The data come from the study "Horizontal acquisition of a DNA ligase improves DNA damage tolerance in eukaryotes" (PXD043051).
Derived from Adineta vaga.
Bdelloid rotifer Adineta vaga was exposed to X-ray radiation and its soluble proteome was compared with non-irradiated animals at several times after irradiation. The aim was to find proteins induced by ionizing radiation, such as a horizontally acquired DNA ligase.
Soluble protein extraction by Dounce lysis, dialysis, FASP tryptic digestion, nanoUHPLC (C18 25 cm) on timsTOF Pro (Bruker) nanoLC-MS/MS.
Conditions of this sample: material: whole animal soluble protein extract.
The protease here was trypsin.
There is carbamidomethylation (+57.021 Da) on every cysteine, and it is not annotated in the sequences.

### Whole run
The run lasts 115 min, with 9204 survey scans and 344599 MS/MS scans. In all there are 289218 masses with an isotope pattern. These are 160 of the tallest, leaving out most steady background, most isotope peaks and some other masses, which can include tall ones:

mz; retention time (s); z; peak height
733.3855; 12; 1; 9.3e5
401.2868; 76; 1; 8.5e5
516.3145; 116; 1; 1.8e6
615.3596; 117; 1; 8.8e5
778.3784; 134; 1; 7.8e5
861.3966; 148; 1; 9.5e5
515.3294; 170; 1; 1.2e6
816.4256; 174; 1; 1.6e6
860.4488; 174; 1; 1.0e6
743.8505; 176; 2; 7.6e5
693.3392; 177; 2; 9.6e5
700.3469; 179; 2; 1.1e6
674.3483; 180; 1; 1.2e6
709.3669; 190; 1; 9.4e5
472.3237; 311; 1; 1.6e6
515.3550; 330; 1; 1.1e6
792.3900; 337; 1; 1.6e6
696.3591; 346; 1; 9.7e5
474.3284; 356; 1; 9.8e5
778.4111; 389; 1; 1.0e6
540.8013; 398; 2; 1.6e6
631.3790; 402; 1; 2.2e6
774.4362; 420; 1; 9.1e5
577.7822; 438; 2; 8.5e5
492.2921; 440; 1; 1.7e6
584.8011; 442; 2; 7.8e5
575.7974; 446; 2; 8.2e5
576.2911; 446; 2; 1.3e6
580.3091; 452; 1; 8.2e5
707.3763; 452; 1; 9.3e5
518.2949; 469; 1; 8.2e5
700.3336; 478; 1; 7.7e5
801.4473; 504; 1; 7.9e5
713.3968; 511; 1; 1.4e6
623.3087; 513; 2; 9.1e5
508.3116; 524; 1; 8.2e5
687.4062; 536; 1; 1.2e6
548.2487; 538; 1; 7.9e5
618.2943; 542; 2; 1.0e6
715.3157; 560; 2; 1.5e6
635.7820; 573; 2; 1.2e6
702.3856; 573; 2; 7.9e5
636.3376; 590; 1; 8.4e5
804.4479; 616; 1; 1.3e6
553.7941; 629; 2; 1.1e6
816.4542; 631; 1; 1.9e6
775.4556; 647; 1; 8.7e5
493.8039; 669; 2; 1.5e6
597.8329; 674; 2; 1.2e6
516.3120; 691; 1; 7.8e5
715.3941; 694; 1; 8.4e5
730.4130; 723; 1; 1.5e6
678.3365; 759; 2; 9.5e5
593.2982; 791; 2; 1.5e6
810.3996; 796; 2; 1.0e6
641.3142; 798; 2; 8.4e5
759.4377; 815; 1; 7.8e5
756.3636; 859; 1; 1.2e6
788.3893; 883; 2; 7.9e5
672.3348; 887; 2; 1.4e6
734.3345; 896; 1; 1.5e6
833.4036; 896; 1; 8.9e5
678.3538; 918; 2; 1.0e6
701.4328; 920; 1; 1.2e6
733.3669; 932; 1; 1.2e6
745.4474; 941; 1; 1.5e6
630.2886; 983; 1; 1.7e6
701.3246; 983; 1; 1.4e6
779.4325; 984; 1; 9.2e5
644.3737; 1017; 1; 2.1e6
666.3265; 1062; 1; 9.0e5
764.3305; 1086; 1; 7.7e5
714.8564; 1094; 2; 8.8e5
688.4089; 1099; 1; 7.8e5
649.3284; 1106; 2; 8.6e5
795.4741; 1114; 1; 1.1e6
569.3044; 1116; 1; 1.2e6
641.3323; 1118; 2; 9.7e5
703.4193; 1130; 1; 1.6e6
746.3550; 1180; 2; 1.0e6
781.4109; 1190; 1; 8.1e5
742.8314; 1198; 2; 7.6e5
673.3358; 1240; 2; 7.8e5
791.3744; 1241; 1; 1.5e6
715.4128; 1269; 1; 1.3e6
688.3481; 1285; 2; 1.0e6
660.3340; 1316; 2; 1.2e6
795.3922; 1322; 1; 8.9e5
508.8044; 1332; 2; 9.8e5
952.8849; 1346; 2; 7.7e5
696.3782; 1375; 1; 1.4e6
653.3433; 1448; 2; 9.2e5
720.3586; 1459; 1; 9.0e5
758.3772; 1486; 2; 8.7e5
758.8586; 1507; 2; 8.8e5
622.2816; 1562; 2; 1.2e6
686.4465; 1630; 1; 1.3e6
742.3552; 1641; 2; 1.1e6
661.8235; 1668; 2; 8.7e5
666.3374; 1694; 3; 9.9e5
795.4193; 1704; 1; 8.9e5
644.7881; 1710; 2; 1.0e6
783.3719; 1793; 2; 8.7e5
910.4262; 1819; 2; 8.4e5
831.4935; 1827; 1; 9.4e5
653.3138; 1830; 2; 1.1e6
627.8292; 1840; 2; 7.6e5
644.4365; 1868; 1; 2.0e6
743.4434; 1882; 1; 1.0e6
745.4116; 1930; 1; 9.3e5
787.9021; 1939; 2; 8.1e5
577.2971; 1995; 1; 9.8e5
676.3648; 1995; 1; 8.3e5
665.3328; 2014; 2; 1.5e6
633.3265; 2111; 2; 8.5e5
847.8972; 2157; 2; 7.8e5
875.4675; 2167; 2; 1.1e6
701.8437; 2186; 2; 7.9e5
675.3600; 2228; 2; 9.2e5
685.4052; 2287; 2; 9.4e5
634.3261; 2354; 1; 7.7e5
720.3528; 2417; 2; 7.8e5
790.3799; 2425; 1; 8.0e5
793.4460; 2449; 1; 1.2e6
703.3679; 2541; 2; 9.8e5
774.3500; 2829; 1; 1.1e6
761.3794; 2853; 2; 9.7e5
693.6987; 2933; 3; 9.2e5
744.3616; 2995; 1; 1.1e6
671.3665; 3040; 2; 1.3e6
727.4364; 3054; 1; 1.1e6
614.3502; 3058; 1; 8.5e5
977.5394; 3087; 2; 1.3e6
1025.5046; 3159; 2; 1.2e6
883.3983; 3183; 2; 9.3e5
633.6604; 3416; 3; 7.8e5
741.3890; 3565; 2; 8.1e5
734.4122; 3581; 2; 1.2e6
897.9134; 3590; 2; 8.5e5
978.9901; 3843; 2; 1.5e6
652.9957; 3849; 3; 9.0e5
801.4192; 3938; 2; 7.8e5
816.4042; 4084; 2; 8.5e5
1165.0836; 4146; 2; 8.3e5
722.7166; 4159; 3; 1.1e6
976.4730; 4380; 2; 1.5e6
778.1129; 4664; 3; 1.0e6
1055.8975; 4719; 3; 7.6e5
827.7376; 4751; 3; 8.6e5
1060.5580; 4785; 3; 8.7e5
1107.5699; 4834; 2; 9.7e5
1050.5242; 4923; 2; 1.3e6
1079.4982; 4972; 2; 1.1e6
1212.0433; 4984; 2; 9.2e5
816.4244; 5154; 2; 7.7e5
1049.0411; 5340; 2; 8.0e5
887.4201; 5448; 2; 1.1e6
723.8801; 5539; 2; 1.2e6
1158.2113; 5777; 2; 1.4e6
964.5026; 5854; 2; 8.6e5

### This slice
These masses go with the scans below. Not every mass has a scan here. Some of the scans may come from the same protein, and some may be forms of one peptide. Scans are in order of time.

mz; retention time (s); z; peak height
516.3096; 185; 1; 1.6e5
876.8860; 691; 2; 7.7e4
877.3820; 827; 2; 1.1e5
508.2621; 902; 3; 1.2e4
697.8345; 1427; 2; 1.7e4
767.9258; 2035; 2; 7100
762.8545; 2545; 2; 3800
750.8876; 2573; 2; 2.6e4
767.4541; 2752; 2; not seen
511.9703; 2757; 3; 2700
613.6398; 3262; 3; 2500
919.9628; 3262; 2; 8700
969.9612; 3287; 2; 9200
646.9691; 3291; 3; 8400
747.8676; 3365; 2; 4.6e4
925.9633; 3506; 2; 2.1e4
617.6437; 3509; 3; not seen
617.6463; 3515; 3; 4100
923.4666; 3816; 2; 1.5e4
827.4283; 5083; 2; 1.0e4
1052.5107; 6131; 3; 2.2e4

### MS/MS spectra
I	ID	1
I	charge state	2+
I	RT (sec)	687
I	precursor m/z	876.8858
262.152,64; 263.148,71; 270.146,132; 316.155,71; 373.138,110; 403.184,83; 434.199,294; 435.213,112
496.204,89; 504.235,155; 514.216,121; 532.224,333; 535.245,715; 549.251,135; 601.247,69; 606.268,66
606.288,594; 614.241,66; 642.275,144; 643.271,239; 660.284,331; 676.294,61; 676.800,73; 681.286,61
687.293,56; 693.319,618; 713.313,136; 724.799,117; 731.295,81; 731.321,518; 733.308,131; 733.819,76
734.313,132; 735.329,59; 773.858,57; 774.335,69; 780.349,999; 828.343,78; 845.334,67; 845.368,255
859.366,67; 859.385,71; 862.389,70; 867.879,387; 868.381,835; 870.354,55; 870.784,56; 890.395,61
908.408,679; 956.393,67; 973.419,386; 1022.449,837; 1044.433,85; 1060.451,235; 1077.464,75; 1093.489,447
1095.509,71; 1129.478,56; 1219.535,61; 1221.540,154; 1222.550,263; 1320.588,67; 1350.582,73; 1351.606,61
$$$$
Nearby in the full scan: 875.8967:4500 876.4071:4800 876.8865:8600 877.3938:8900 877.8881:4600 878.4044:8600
Top hit: STVDEQANQSSATGDSR
Reliability: 0.99
Source protein: Elongator complex protein 3 (IZO911_LOCUS31903, A0A815AQS6, Adineta steineri)
Matched peaks: y2 = 262.152; y4 = 434.199; y5 = 535.245; y6 = 606.288; y7 = 693.319; y8 = 780.349; y9 = 908.408; y10 = 1022.449; y11 = 1093.489; y12 = 1221.540; y13 = 1350.582; y14^2 = 733.308; b4 = 403.184; b5 = 532.224; b6 = 660.284; b7 = 731.321; b8 = 845.368; b9 = 973.419; b10 = 1060.451; y7-17 = 676.294; y9-18 = 890.395; y14-17^2 = 724.799; y15-17^2 = 774.335; b3-18 = 270.146; b5-18 = 514.216; b6-18 = 642.275; b7-18 = 713.313; b8-17 = 828.343; b9-17 = 956.393; b11-18 = 1129.478; prec-18^2 = 867.879; prec-17^2 = 868.381; internal-DEQ = 373.138

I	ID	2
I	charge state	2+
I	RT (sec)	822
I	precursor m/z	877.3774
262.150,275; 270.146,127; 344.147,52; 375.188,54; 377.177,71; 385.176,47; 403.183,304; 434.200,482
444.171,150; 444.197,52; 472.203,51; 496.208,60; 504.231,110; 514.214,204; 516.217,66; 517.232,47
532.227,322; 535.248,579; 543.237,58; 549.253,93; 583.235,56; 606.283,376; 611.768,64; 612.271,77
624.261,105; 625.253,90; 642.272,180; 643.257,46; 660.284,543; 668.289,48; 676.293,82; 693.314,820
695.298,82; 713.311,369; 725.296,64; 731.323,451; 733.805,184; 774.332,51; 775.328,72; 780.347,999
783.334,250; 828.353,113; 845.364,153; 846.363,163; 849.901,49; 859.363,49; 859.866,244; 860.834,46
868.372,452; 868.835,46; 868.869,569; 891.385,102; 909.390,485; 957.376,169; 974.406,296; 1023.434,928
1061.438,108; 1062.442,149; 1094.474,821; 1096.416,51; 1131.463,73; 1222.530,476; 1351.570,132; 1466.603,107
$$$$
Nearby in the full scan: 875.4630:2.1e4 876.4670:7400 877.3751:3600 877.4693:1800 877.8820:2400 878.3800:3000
Compared with scan 1, the neutral mass is about 0.98 Da heavier. The peaks in common include scan 1's b7, b8, y2, y4, y5, y6, y7 and y8. Moved by the same mass: that scan's b9 to 974.406, b10 to 1061.438, y9 to 909.390, y10 to 1023.434, y11 to 1094.474.
Top hit: STVDEQANQ(deam)SSATGDSR
Reliability: 0.99
Source protein: Elongator complex protein 3 (IZO911_LOCUS31903, A0A815AQS6, Adineta steineri)
Matched peaks: y2 = 262.150; y3 = 377.177; y4 = 434.200; y5 = 535.248; y6 = 606.283; y7 = 693.314; y8 = 780.347; y9 = 909.390; y10 = 1023.434; y11 = 1094.474; y12 = 1222.530; y12^2 = 611.768; y13 = 1351.570; y13^2 = 676.293; y14 = 1466.603; y14^2 = 733.805; y15^2 = 783.334; b4 = 403.183; b5 = 532.227; b6 = 660.284; b7 = 731.323; b8 = 845.364; b9 = 974.406; b10 = 1061.438; y5-18 = 517.232; y9-18 = 891.385; y14-17^2 = 725.296; y15-18^2 = 774.332; b3-18 = 270.146; b4-18 = 385.176; b5-18 = 514.214; b6-18 = 642.272; b6-17 = 643.257; b7-18 = 713.311; b9-17 = 957.376; a4 = 375.188; a5 = 504.231; prec-18^2 = 868.372; prec-17^2 = 868.869; internal-VDE = 344.147; internal-DEQA = 444.171; internal-VDEQ = 472.203; y12^2 13C = 612.271; b8 13C = 846.363

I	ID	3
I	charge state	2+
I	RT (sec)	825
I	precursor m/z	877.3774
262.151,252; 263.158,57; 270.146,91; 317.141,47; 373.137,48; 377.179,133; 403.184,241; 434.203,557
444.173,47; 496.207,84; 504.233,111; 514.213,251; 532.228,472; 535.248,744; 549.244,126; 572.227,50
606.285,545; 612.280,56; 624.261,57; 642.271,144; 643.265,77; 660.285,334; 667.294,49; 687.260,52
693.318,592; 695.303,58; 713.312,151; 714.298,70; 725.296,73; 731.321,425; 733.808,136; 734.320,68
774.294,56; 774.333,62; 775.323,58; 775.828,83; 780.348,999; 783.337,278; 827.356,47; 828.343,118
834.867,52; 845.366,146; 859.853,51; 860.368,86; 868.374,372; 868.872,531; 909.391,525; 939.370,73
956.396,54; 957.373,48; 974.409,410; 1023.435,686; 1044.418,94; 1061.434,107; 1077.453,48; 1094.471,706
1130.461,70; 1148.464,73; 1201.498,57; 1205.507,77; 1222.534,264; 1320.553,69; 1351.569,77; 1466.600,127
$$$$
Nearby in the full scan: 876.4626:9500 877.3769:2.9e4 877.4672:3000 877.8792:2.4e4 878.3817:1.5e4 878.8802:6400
The same precursor as scan 2 and at about the same time. Recurring here: scan 2's y9, y10, y11, y12, y13, y14, y14^2 and y15^2.
Top hit: STVDEQANQ(deam)SSATGDSR
Reliability: 0.99
Source protein: Elongator complex protein 3 (IZO911_LOCUS31903, A0A815AQS6, Adineta steineri)
Matched peaks: y2 = 262.151; y3 = 377.179; y4 = 434.203; y5 = 535.248; y6 = 606.285; y7 = 693.318; y8 = 780.348; y9 = 909.391; y10 = 1023.435; y11 = 1094.471; y12 = 1222.534; y13 = 1351.569; y14 = 1466.600; y14^2 = 733.808; y15^2 = 783.337; b4 = 403.184; b5 = 532.228; b6 = 660.285; b7 = 731.321; b8 = 845.366; b9 = 974.409; b10 = 1061.434; b11 = 1148.464; b13 = 1320.553; y11-17 = 1077.453; y12-17 = 1205.507; y13-18^2 = 667.294; y14-17^2 = 725.296; y15-18^2 = 774.333; b3-18 = 270.146; b5-18 = 514.213; b6-18 = 642.271; b6-17 = 643.265; b7-18 = 713.312; b7-17 = 714.298; b8-18 = 827.356; b8-17 = 828.343; b9-18 = 956.396; b9-17 = 957.373; b10-17 = 1044.418; b11-18 = 1130.461; b12-18 = 1201.498; a5 = 504.233; prec-18^2 = 868.374; prec-17^2 = 868.872; internal-DEQ = 373.137; internal-DEQA = 444.173

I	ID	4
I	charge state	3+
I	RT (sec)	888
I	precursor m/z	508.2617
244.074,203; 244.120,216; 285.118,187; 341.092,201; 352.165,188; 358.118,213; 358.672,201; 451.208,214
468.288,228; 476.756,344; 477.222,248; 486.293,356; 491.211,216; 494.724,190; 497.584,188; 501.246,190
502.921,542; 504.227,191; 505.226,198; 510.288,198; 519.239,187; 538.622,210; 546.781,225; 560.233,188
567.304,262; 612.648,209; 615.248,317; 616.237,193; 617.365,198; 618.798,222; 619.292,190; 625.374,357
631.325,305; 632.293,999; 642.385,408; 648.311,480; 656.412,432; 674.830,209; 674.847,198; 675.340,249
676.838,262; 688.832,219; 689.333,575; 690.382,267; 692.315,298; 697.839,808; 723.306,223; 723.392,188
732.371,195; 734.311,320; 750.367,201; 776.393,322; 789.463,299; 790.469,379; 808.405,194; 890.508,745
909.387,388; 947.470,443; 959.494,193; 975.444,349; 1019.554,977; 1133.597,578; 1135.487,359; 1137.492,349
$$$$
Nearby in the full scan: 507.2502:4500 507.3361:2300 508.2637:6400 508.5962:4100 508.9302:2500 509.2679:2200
Top hit: KCTNETFRPELK
Reliability: 0.99
Source protein: Elongator complex protein 3 (IZO911_LOCUS31903, A0A815AQS6, Adineta steineri)
Matched peaks: y4 = 486.293; y5 = 642.385; y6 = 789.463; y7 = 890.508; y8 = 1019.554; y8^2 = 510.288; y9 = 1133.597; y9^2 = 567.304; y11^2 = 697.839; b4 = 504.227; b6 = 734.311; b8^2 = 519.239; b10^2 = 632.293; b11^2 = 688.832; y4-18 = 468.288; y5-17 = 625.374; y11-17^2 = 689.333; b5-18 = 615.248; b5-17 = 616.237

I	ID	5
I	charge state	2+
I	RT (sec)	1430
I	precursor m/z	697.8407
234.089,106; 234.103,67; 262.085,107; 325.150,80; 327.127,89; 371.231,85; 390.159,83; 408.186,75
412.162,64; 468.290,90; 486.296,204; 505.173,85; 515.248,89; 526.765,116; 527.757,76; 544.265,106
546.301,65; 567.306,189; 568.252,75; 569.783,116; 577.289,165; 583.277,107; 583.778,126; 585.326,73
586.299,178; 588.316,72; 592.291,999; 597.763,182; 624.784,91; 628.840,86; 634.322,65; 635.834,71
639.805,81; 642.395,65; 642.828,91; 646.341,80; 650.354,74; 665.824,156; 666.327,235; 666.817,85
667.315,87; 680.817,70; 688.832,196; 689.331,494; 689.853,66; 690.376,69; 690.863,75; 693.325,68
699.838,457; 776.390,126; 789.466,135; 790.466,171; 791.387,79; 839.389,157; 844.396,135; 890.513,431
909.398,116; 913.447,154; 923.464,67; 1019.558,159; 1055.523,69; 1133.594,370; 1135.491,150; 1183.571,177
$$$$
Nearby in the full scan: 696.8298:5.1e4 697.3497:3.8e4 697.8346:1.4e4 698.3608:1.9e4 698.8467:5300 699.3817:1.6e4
Against scan 4, this peptide measures about 128.10 Da lighter. Recurring here: scan 4's y4, y5, y6, y7, y8, y9 and y9^2. Shifted by that mass, divided by the ion's charge: that scan's b10^2 to 568.252 (b9^2 here), b11^2 to 624.784 (b10^2 here).
Top hit: CTNETFRPELK
Reliability: 0.99
Source protein: Elongator complex protein 3 (IZO911_LOCUS31903, A0A815AQS6, Adineta steineri)
Matched peaks: y4 = 486.296; y5 = 642.395; y6 = 789.466; y7 = 890.513; y8 = 1019.558; y9 = 1133.594; y9^2 = 567.306; b2 = 262.085; b4 = 505.173; b7 = 909.398; b9 = 1135.491; b9^2 = 568.252; b10^2 = 624.784; y3-18 = 371.231; y4-18 = 468.290; a2 = 234.089; prec-18^2 = 688.832; prec-17^2 = 689.331

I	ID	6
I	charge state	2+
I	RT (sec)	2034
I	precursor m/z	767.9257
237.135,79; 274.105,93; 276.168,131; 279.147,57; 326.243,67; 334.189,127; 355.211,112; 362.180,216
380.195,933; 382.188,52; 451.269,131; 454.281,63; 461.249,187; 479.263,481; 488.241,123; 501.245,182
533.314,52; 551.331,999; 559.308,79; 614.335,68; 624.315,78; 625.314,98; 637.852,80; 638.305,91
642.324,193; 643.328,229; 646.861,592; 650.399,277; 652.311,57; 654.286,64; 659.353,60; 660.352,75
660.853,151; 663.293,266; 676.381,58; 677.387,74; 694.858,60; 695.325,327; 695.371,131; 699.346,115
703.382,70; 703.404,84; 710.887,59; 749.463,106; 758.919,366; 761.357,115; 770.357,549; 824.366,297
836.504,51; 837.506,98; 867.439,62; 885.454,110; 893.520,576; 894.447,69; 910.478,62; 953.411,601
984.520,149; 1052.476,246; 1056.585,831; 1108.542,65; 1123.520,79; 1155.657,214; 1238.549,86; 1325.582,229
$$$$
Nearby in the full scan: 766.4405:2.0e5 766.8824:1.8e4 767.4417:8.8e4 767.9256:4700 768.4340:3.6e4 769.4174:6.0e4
Top hit: ELHVYGSVVPVHAK
Reliability: 0.99
Source protein: Elongator complex protein 3 (IZO911_LOCUS31903, A0A815AQS6, Adineta steineri)
Matched peaks: y3 = 355.211; y4 = 454.281; y5 = 551.331; y6 = 650.399; y7 = 749.463; y8 = 836.504; y9 = 893.520; y10 = 1056.585; y11 = 1155.657; y12^2 = 646.861; y13^2 = 703.404; b3 = 380.195; b4 = 479.263; b5 = 642.324; b6 = 699.346; b8 = 885.454; b9 = 984.520; b12^2 = 659.353; y12-18^2 = 637.852; b3-18 = 362.180; b4-18 = 461.249; b5-18 = 624.315; b8-18 = 867.439; a4 = 451.269; a5 = 614.335; prec-18^2 = 758.919; internal-HV = 237.135; internal-PVH = 334.189

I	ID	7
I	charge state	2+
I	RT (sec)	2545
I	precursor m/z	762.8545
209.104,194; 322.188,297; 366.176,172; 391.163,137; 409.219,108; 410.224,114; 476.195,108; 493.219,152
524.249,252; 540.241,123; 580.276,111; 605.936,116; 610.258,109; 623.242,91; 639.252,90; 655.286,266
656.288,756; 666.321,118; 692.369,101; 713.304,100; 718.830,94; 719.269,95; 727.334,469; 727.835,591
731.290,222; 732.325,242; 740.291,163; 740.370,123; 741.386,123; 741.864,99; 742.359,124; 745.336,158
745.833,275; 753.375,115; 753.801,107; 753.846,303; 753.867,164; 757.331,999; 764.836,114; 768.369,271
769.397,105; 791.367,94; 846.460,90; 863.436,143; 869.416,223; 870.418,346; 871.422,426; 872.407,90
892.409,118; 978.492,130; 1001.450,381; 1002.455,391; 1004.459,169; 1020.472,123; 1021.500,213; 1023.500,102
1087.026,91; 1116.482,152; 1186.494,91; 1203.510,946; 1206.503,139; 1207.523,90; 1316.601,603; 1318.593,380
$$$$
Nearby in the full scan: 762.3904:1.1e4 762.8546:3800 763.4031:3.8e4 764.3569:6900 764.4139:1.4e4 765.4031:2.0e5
Top hit: AHLSDMLTYGCTR
Reliability: 0.99
Source protein: Elongator complex protein 3 (IZO911_LOCUS31903, A0A815AQS6, Adineta steineri)
Matched peaks: y4 = 493.219; y5 = 656.288; y6 = 757.331; y7 = 870.418; y8 = 1001.450; y9 = 1116.482; y10 = 1203.510; y11 = 1316.601; y12^2 = 727.334; b2 = 209.104; b3 = 322.188; b4 = 409.219; b5 = 524.249; b6 = 655.286; b7 = 768.369; b8 = 869.416; y4-17 = 476.195; y5-17 = 639.252; y10-17 = 1186.494; y12-17^2 = 718.830; prec-18^2 = 753.846; y12^2 13C = 727.835; y8 13C = 1002.455

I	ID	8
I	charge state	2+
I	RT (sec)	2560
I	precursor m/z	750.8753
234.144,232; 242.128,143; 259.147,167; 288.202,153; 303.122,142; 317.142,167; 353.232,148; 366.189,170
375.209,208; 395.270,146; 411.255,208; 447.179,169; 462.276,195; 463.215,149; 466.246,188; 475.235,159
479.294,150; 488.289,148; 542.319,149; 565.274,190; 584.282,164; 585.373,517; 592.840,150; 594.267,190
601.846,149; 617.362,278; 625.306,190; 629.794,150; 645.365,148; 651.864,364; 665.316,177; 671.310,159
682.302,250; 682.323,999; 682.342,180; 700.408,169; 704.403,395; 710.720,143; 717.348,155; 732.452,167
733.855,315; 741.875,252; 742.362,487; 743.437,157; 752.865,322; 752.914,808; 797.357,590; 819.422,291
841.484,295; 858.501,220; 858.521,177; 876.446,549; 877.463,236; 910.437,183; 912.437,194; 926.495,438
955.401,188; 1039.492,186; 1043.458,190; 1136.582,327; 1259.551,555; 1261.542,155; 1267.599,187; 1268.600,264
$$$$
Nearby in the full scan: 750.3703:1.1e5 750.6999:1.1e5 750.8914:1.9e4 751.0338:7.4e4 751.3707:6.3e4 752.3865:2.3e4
Top hit: KLGYELDGPYMSK
Reliability: 0.99
Source protein: Elongator complex protein 3 (IZO911_LOCUS31903, A0A815AQS6, Adineta steineri)
Matched peaks: y2 = 234.144; y5 = 625.306; y6 = 682.323; y7 = 797.357; y8 = 910.437; y9 = 1039.492; y11 = 1259.551; b4 = 462.276; b6 = 704.403; b7 = 819.422; b8 = 876.446; b10 = 1136.582; b11 = 1267.599; prec-18^2 = 741.875; prec-17^2 = 742.362; b11 13C = 1268.600

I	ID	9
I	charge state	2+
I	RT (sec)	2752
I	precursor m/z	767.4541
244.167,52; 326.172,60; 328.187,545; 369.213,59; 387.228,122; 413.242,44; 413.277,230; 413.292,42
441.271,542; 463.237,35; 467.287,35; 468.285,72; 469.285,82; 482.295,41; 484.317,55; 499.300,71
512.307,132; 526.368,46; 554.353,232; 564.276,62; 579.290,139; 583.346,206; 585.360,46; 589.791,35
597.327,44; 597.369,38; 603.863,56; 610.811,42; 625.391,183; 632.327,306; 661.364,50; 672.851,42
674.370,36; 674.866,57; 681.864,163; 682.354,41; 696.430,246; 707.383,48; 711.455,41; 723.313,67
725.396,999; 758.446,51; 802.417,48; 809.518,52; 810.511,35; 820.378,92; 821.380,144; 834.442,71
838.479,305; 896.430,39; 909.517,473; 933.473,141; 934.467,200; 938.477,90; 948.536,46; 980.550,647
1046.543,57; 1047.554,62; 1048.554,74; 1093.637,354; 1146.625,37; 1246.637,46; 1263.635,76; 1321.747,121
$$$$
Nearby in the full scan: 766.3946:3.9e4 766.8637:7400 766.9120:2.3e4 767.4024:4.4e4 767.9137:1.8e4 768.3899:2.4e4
Top hit: LVDIIAAIPESHKK
Reliability: 0.99
Source protein: Elongator complex protein 3 (IZO911_LOCUS31903, A0A815AQS6, Adineta steineri)
Matched peaks: y4 = 499.300; y6 = 725.396; y7 = 838.479; y8 = 909.517; y9 = 980.550; y10 = 1093.637; y11^2 = 603.863; y12 = 1321.747; b3 = 328.187; b4 = 441.271; b5 = 554.353; b6 = 625.391; b7 = 696.430; b8 = 809.518; y6-18 = 707.383; a4 = 413.277; prec-18^2 = 758.446; internal-DIIA = 413.242; internal-PESHK = 579.290

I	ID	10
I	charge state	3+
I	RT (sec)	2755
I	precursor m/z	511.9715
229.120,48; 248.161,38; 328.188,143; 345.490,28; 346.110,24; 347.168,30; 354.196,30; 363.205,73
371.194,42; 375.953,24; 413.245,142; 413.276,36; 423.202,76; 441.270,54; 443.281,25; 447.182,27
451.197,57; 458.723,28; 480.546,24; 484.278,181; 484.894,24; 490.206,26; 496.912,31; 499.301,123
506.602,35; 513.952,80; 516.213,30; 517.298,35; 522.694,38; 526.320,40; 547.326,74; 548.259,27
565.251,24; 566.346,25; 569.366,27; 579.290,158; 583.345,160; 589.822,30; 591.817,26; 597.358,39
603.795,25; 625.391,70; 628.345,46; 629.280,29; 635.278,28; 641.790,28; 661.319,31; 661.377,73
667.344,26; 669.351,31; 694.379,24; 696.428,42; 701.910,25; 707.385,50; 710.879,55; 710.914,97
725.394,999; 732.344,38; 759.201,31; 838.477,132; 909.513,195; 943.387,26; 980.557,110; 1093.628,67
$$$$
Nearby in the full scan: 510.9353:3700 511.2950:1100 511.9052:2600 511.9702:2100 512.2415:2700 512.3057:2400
Same neutral mass as scan 9, at another charge and at about the same time. Recurring here: that scan's b6, b7, y4, y6, y7, y8, y9 and y10.
Top hit: LVDIIAAIPESHKK
Reliability: 0.99
Source protein: Elongator complex protein 3 (IZO911_LOCUS31903, A0A815AQS6, Adineta steineri)
Matched peaks: y4 = 499.301; y5 = 628.345; y6 = 725.394; y6^2 = 363.205; y7 = 838.477; y8 = 909.513; y9 = 980.557; y10 = 1093.628; y10^2 = 547.326; y12^2 = 661.377; y13^2 = 710.914; b3 = 328.188; b4 = 441.270; b6 = 625.391; b7 = 696.428; y6-18 = 707.385; y6-18^2 = 354.196; y13-18^2 = 701.910; a4 = 413.276; internal-DI = 229.120; internal-PESH = 451.197; internal-PESHK = 579.290

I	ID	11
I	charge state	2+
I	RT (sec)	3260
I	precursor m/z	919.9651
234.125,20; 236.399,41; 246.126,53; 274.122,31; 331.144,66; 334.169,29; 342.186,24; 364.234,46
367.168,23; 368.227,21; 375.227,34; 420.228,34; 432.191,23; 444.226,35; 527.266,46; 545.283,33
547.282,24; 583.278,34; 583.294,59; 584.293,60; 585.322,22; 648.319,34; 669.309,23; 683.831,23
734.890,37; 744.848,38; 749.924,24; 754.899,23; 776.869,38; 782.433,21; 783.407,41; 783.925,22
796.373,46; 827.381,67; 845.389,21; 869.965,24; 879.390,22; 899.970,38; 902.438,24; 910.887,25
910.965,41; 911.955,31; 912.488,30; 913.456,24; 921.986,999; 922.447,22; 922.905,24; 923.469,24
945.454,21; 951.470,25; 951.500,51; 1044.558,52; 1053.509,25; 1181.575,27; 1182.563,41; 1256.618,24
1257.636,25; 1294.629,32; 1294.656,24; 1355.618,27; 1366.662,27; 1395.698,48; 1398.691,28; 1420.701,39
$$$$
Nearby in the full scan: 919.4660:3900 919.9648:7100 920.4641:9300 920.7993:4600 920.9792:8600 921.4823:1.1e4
Top hit: CIGITIETRPDYCLK
Reliability: 0.99
Source protein: Elongator complex protein 3 (IZO911_LOCUS31903, A0A815AQS6, Adineta steineri)
Matched peaks: y3 = 420.228; y4 = 583.294; y7 = 951.470; y9 = 1181.575; y10 = 1294.656; y11 = 1395.698; y12^2 = 754.899; y13^2 = 783.407; b2 = 274.122; b3 = 331.144; b4 = 444.226; b5 = 545.283; b9 = 1044.558; b11 = 1256.618; b5-18 = 527.266; a2 = 246.126; prec-18^2 = 910.965

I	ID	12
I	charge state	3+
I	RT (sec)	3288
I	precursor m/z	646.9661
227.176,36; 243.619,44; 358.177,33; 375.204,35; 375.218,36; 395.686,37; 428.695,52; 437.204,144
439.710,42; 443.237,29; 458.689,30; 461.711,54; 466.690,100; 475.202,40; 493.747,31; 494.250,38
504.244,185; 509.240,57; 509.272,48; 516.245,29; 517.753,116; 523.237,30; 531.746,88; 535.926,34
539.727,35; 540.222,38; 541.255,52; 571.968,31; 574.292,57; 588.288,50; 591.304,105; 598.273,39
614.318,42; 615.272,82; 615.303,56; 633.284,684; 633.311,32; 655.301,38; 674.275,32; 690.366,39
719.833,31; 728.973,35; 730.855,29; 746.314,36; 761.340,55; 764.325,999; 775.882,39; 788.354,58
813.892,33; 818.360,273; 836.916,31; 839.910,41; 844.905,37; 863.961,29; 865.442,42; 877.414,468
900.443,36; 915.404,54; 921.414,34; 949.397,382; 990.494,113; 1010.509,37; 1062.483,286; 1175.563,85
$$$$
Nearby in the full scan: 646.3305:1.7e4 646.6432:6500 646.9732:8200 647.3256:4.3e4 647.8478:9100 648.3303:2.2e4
Top hit: FQHQGYGMLLMEEAER
Reliability: 0.99
Source protein: Elongator complex protein 3 (IZO911_LOCUS31903, A0A815AQS6, Adineta steineri)
Matched peaks: y3 = 375.204; y4 = 504.244; y5 = 633.284; y6 = 764.325; y7 = 877.414; y8 = 990.494; b4 = 541.255; b5 = 598.273; b6 = 761.340; b7 = 818.360; b8 = 949.397; b8^2 = 475.202; b9 = 1062.483; b9^2 = 531.746; b10 = 1175.563; b10^2 = 588.288; y3-17 = 358.177; y4-18^2 = 243.619; y5-18 = 615.272; y6-18 = 746.314; b4-18 = 523.237; b8-17^2 = 466.690; internal-LL = 227.176

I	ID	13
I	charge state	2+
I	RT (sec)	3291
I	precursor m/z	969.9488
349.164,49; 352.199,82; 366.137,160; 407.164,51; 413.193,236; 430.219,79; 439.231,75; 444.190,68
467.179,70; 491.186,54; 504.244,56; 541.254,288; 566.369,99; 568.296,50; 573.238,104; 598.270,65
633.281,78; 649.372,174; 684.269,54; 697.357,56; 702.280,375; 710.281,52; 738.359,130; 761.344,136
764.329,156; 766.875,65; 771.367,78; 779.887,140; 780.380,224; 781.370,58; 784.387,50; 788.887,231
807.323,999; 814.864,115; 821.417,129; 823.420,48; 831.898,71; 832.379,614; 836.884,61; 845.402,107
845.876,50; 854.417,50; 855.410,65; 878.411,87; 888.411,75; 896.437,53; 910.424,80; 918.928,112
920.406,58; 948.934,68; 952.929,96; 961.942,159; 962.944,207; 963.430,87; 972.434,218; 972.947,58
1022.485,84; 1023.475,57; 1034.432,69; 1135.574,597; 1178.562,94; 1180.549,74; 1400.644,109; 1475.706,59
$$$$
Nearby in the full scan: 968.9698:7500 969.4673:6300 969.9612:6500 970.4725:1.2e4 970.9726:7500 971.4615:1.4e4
The same neutral mass as scan 12, at another charge and at about the same time. Shared peaks include that scan's b4, b5, b6, y4, y5 and y6.
Top hit: FQHQGYGMLLMEEAER
Reliability: 0.99
Source protein: Elongator complex protein 3 (IZO911_LOCUS31903, A0A815AQS6, Adineta steineri)
Matched peaks: y4 = 504.244; y5 = 633.281; y6 = 764.329; y10 = 1178.562; y14^2 = 832.379; b3 = 413.193; b4 = 541.254; b5 = 598.270; b6 = 761.344

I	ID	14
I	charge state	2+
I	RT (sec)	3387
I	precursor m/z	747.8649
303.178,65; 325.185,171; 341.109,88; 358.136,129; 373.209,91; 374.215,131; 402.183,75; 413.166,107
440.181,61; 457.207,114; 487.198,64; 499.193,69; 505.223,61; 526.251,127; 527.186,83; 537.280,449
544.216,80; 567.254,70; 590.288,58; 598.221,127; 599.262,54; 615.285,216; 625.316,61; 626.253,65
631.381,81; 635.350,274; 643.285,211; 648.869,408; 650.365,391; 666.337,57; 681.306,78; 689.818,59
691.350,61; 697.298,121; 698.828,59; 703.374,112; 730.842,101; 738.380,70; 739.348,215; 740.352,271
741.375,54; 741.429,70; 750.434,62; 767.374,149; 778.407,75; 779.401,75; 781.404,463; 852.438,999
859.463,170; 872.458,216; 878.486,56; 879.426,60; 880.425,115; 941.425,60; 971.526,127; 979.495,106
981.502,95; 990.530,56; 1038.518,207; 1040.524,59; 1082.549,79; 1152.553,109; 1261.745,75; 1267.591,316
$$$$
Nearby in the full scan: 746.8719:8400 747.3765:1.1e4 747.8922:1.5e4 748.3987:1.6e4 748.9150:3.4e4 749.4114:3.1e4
Top hit: VQDNWAMLYAQR
Reliability: 0.99
Source protein: Deoxyribodipyrimidine photo-lyase (EDS130_LOCUS10643, A0A814AU47, Adineta ricciae)
Matched peaks: y2 = 303.178; y3 = 374.215; y4 = 537.280; y5 = 650.365; y6 = 781.404; y7 = 852.438; y8 = 1038.518; y9 = 1152.553; y10 = 1267.591; b4 = 457.207; b5 = 643.285; y11-17^2 = 689.818; b4-17 = 440.181; b5-17 = 626.253; b6-17 = 697.298; b8-17 = 941.425; a5 = 615.285; prec-17^2 = 739.348; internal-QDN = 358.136; internal-DNWA = 487.198; internal-QDNW = 544.216

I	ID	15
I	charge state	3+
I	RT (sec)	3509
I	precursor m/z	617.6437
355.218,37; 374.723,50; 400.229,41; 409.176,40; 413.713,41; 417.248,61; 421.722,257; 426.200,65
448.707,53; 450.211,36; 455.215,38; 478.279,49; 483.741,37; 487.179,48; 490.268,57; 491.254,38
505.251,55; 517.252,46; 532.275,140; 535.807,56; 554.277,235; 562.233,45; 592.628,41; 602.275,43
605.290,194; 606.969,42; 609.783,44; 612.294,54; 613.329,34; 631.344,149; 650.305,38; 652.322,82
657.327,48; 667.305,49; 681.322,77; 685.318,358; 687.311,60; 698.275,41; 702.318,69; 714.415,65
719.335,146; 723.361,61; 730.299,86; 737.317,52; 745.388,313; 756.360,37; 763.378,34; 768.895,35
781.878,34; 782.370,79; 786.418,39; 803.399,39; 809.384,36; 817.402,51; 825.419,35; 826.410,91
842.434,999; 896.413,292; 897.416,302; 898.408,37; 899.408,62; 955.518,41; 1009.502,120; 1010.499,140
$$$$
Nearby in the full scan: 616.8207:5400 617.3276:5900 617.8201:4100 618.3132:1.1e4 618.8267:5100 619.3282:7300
Top hit: VVSHMMPNLPNVDLER
Reliability: 0.99
Source protein: Elongator complex protein 3 (IZO911_LOCUS31903, A0A815AQS6, Adineta steineri)
Matched peaks: y3 = 417.248; y4 = 532.275; y5 = 631.344; y6 = 745.388; y7 = 842.434; y7^2 = 421.722; y8 = 955.518; b5 = 554.277; b6 = 685.318; b7 = 782.370; b8 = 896.413; b8^2 = 448.707; b9 = 1009.502; b9^2 = 505.251; y5-18 = 613.329; y7-17 = 825.419; b6-18 = 667.305; a6 = 657.327; internal-PNVD = 426.200; internal-SHMM = 487.179; b8 13C = 897.416; b9 13C = 1010.499

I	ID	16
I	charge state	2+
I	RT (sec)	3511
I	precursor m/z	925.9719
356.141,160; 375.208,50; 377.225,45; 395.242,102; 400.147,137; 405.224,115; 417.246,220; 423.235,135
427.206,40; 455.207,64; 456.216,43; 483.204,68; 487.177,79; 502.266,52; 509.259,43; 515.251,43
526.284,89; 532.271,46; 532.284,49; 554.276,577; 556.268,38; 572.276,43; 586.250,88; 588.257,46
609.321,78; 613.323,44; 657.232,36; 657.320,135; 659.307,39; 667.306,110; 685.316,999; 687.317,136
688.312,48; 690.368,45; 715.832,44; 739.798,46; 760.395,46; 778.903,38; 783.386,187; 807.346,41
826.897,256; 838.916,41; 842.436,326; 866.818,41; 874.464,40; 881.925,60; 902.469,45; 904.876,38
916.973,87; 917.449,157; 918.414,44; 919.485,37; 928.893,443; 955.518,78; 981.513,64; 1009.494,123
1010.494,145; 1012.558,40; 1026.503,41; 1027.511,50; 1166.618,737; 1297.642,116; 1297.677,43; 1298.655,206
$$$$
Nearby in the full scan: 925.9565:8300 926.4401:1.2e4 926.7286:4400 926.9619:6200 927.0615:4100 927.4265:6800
Same neutral mass as scan 15, at another charge and at about the same time. Recurring here: that scan's b5, b6, b9, y3, y4, y7 and y8.
Top hit: VVSHMMPNLPNVDLER
Reliability: 0.99
Source protein: Elongator complex protein 3 (IZO911_LOCUS31903, A0A815AQS6, Adineta steineri)
Matched peaks: y3 = 417.246; y4 = 532.271; y7 = 842.436; y8 = 955.518; y10 = 1166.618; y11 = 1297.642; y13^2 = 783.386; y14^2 = 826.897; b4 = 423.235; b5 = 554.276; b6 = 685.316; b9 = 1009.494; b15^2 = 838.916; y4-17 = 515.251; y5-18 = 613.323; y9-18^2 = 526.284; b4-18 = 405.224; b6-18 = 667.306; a4 = 395.242; a6 = 657.320; prec-17^2 = 917.449; internal-SHM = 356.141; internal-HMM = 400.147; internal-VSHM = 455.207; internal-SHMM = 487.177; b9 13C = 1010.494

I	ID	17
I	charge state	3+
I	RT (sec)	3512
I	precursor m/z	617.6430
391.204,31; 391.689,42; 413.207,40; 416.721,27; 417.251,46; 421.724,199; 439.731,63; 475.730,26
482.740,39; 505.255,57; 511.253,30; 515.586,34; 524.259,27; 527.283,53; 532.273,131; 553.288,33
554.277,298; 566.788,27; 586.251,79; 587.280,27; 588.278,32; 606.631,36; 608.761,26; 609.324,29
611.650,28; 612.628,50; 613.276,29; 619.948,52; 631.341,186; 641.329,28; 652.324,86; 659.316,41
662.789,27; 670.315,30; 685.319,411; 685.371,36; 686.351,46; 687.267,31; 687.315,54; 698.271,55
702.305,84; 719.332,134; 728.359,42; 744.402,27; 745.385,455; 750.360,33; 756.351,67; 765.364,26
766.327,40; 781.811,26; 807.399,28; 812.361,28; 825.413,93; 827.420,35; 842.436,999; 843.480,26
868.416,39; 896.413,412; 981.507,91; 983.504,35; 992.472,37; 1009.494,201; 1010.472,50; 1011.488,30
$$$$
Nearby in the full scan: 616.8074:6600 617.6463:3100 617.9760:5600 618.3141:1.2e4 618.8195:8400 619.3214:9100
Same precursor as scan 15 and at about the same time. Recurring here: that scan's b9, b9^2, y3, y4, y5, y6, y7 and y7^2.
Top hit: VVSHMMPNLPNVDLER
Reliability: 0.99
Source protein: Elongator complex protein 3 (IZO911_LOCUS31903, A0A815AQS6, Adineta steineri)
Matched peaks: y3 = 417.251; y4 = 532.273; y5 = 631.341; y6 = 745.385; y7 = 842.436; y7^2 = 421.724; b5 = 554.277; b6 = 685.319; b7^2 = 391.689; b8 = 896.413; b9 = 1009.494; b9^2 = 505.255; y6-17 = 728.359; y7-17 = 825.413; y7-17^2 = 413.207; b9-17 = 992.472; a8 = 868.416; a9 = 981.507; prec-18^3 = 611.650

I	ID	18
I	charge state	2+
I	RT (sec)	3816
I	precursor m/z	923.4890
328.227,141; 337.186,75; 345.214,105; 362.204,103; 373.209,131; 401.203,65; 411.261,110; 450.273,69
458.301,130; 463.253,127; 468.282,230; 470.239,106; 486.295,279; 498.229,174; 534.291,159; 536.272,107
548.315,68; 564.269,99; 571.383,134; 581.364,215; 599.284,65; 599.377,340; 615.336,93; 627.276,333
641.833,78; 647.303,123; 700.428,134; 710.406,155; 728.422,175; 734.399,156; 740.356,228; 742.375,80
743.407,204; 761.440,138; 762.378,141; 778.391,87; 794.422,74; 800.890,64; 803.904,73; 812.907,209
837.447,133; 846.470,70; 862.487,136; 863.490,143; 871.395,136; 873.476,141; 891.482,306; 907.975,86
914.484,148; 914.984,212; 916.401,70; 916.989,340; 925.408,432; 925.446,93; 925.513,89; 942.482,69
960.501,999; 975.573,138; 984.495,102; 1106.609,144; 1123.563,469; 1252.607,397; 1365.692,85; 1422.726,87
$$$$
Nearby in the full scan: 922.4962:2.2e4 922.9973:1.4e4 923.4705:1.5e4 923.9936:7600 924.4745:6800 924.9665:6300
Top hit: ATSTHELMLTTISDVVK
Reliability: 0.99
Source protein: a variant or close relative of Elongator complex protein 3 (IZO911_LOCUS31903, A0A815AQS6, Adineta steineri)
Matched peaks: y7 = 761.440; y8 = 862.487; y9 = 975.573; y10 = 1106.609; y13^2 = 743.407; y15^2 = 837.447; b5 = 498.229; b6 = 627.276; b7 = 740.356; b8 = 871.395; b9 = 984.495; b15^2 = 800.890; y3-17 = 328.227; y13-18^2 = 734.399; a5 = 470.239; prec-18^2 = 914.484; prec-17^2 = 914.984; internal-SDVV = 401.203; y8 13C = 863.490

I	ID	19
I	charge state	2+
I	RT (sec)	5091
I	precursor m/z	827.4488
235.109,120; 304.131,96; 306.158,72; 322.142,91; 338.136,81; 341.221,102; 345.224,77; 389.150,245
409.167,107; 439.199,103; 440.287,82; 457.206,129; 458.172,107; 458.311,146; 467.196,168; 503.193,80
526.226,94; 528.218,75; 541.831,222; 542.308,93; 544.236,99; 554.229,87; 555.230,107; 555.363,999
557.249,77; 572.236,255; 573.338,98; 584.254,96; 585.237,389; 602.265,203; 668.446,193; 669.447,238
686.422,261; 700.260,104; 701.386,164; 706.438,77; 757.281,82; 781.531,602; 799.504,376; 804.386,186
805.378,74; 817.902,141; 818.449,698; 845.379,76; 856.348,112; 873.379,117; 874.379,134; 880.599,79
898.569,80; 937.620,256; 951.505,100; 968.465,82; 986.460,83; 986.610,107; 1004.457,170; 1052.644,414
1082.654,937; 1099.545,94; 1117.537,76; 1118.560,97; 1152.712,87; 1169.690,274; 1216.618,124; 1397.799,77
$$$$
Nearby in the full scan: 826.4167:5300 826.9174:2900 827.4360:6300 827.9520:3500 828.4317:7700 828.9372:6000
Top hit: YASYSPSVLIDLVAR
Reliability: 0.99
Source protein: Elongator complex protein 3 (IZO911_LOCUS31903, A0A815AQS6, Adineta steineri)
Matched peaks: y3 = 345.224; y4 = 458.311; y5 = 573.338; y6 = 686.422; y7 = 799.504; y8 = 898.569; y10 = 1082.654; y10^2 = 541.831; y11 = 1169.690; b2 = 235.109; b3 = 322.142; b5 = 572.236; b9 = 968.465; y13-18^2 = 701.386; b3-18 = 304.131; b4-18 = 467.196; b5-18 = 554.229; prec-18^2 = 818.449; internal-SYS = 338.136

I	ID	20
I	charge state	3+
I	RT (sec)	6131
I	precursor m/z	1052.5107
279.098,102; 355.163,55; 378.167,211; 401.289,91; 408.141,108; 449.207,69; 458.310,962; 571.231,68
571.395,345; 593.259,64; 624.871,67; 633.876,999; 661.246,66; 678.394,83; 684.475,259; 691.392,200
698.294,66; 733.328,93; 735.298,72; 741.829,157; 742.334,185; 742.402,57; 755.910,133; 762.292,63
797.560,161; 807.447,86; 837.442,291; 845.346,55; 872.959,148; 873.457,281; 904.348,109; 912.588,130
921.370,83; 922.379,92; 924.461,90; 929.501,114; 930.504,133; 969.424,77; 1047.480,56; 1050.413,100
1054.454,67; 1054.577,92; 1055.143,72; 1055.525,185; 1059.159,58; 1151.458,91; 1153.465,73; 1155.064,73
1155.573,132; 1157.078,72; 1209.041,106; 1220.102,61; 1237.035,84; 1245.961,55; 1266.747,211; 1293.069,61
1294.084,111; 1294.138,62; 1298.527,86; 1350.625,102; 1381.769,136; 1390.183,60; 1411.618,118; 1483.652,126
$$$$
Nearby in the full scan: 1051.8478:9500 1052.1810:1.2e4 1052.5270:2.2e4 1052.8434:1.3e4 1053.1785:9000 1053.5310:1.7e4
Top hit: DYVANDGWETFLAYEDPEQDILIGLLR
Reliability: 0.99
Source protein: a variant or close relative of Elongator complex protein 3 (IZO911_LOCUS31903, A0A815AQS6, Adineta steineri)
Matched peaks: y3 = 401.289; y4 = 458.310; y5 = 571.395; y6 = 684.475; y7 = 797.560; y8 = 912.588; y11 = 1266.747; y11^2 = 633.876; y12 = 1381.769; y12^2 = 691.392; y13^2 = 755.910; y14^2 = 837.442; y15^2 = 872.959; y16^2 = 929.501; b2 = 279.098; b3 = 378.167; b4 = 449.207; b7 = 735.298; b8 = 921.370; b9 = 1050.413; b10 = 1151.458; b11 = 1298.527; b12 = 1411.618; y11-18^2 = 624.871; b6-17 = 661.246; b8-17 = 904.348; internal-PEQ = 355.163; internal-YED = 408.141; y15^2 13C = 873.457; b8 13C = 922.379

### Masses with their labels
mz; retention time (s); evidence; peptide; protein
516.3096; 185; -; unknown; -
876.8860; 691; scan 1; STVDEQANQSSATGDSR; Elongator complex protein 3 (A0A815AQS6)
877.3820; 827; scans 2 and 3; STVDEQANQ(deam)SSATGDSR; Elongator complex protein 3 (A0A815AQS6)
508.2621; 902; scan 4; KCTNETFRPELK; Elongator complex protein 3 (A0A815AQS6)
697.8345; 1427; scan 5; CTNETFRPELK; Elongator complex protein 3 (A0A815AQS6)
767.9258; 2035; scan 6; ELHVYGSVVPVHAK; Elongator complex protein 3 (A0A815AQS6)
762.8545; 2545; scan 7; AHLSDMLTYGCTR; Elongator complex protein 3 (A0A815AQS6)
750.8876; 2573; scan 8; KLGYELDGPYMSK; Elongator complex protein 3 (A0A815AQS6)
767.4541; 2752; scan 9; LVDIIAAIPESHKK; Elongator complex protein 3 (A0A815AQS6)
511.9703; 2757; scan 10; LVDIIAAIPESHKK; Elongator complex protein 3 (A0A815AQS6)
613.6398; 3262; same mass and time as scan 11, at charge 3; CIGITIETRPDYCLK; Elongator complex protein 3 (A0A815AQS6)
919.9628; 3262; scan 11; CIGITIETRPDYCLK; Elongator complex protein 3 (A0A815AQS6)
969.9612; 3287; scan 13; FQHQGYGMLLMEEAER; Elongator complex protein 3 (A0A815AQS6)
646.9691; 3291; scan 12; FQHQGYGMLLMEEAER; Elongator complex protein 3 (A0A815AQS6)
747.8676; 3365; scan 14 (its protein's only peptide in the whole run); VQDNWAMLYAQR; Deoxyribodipyrimidine photo-lyase (A0A814AU47) (rests on one peptide)
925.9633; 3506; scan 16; VVSHMMPNLPNVDLER; Elongator complex protein 3 (A0A815AQS6)
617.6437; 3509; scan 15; VVSHMMPNLPNVDLER; Elongator complex protein 3 (A0A815AQS6)
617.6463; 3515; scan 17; VVSHMMPNLPNVDLER; Elongator complex protein 3 (A0A815AQS6)
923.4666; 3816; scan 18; ATSTHELMLTTISDVVK; a variant or close relative of Elongator complex protein 3 (A0A815AQS6)
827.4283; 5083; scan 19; YASYSPSVLIDLVAR; Elongator complex protein 3 (A0A815AQS6)
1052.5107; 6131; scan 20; DYVANDGWETFLAYEDPEQDILIGLLR; a variant or close relative of Elongator complex protein 3 (A0A815AQS6)

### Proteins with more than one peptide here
- Scans 1, 2, 3, 4, 5, 6, 7, 8, 9, 10, 11, 12, 13, 15, 16, 17, 18, 19 and 20: 13 peptides of Elongator complex protein 3 (IZO911_LOCUS31903, A0A815AQS6, Adineta steineri) or of its close relatives.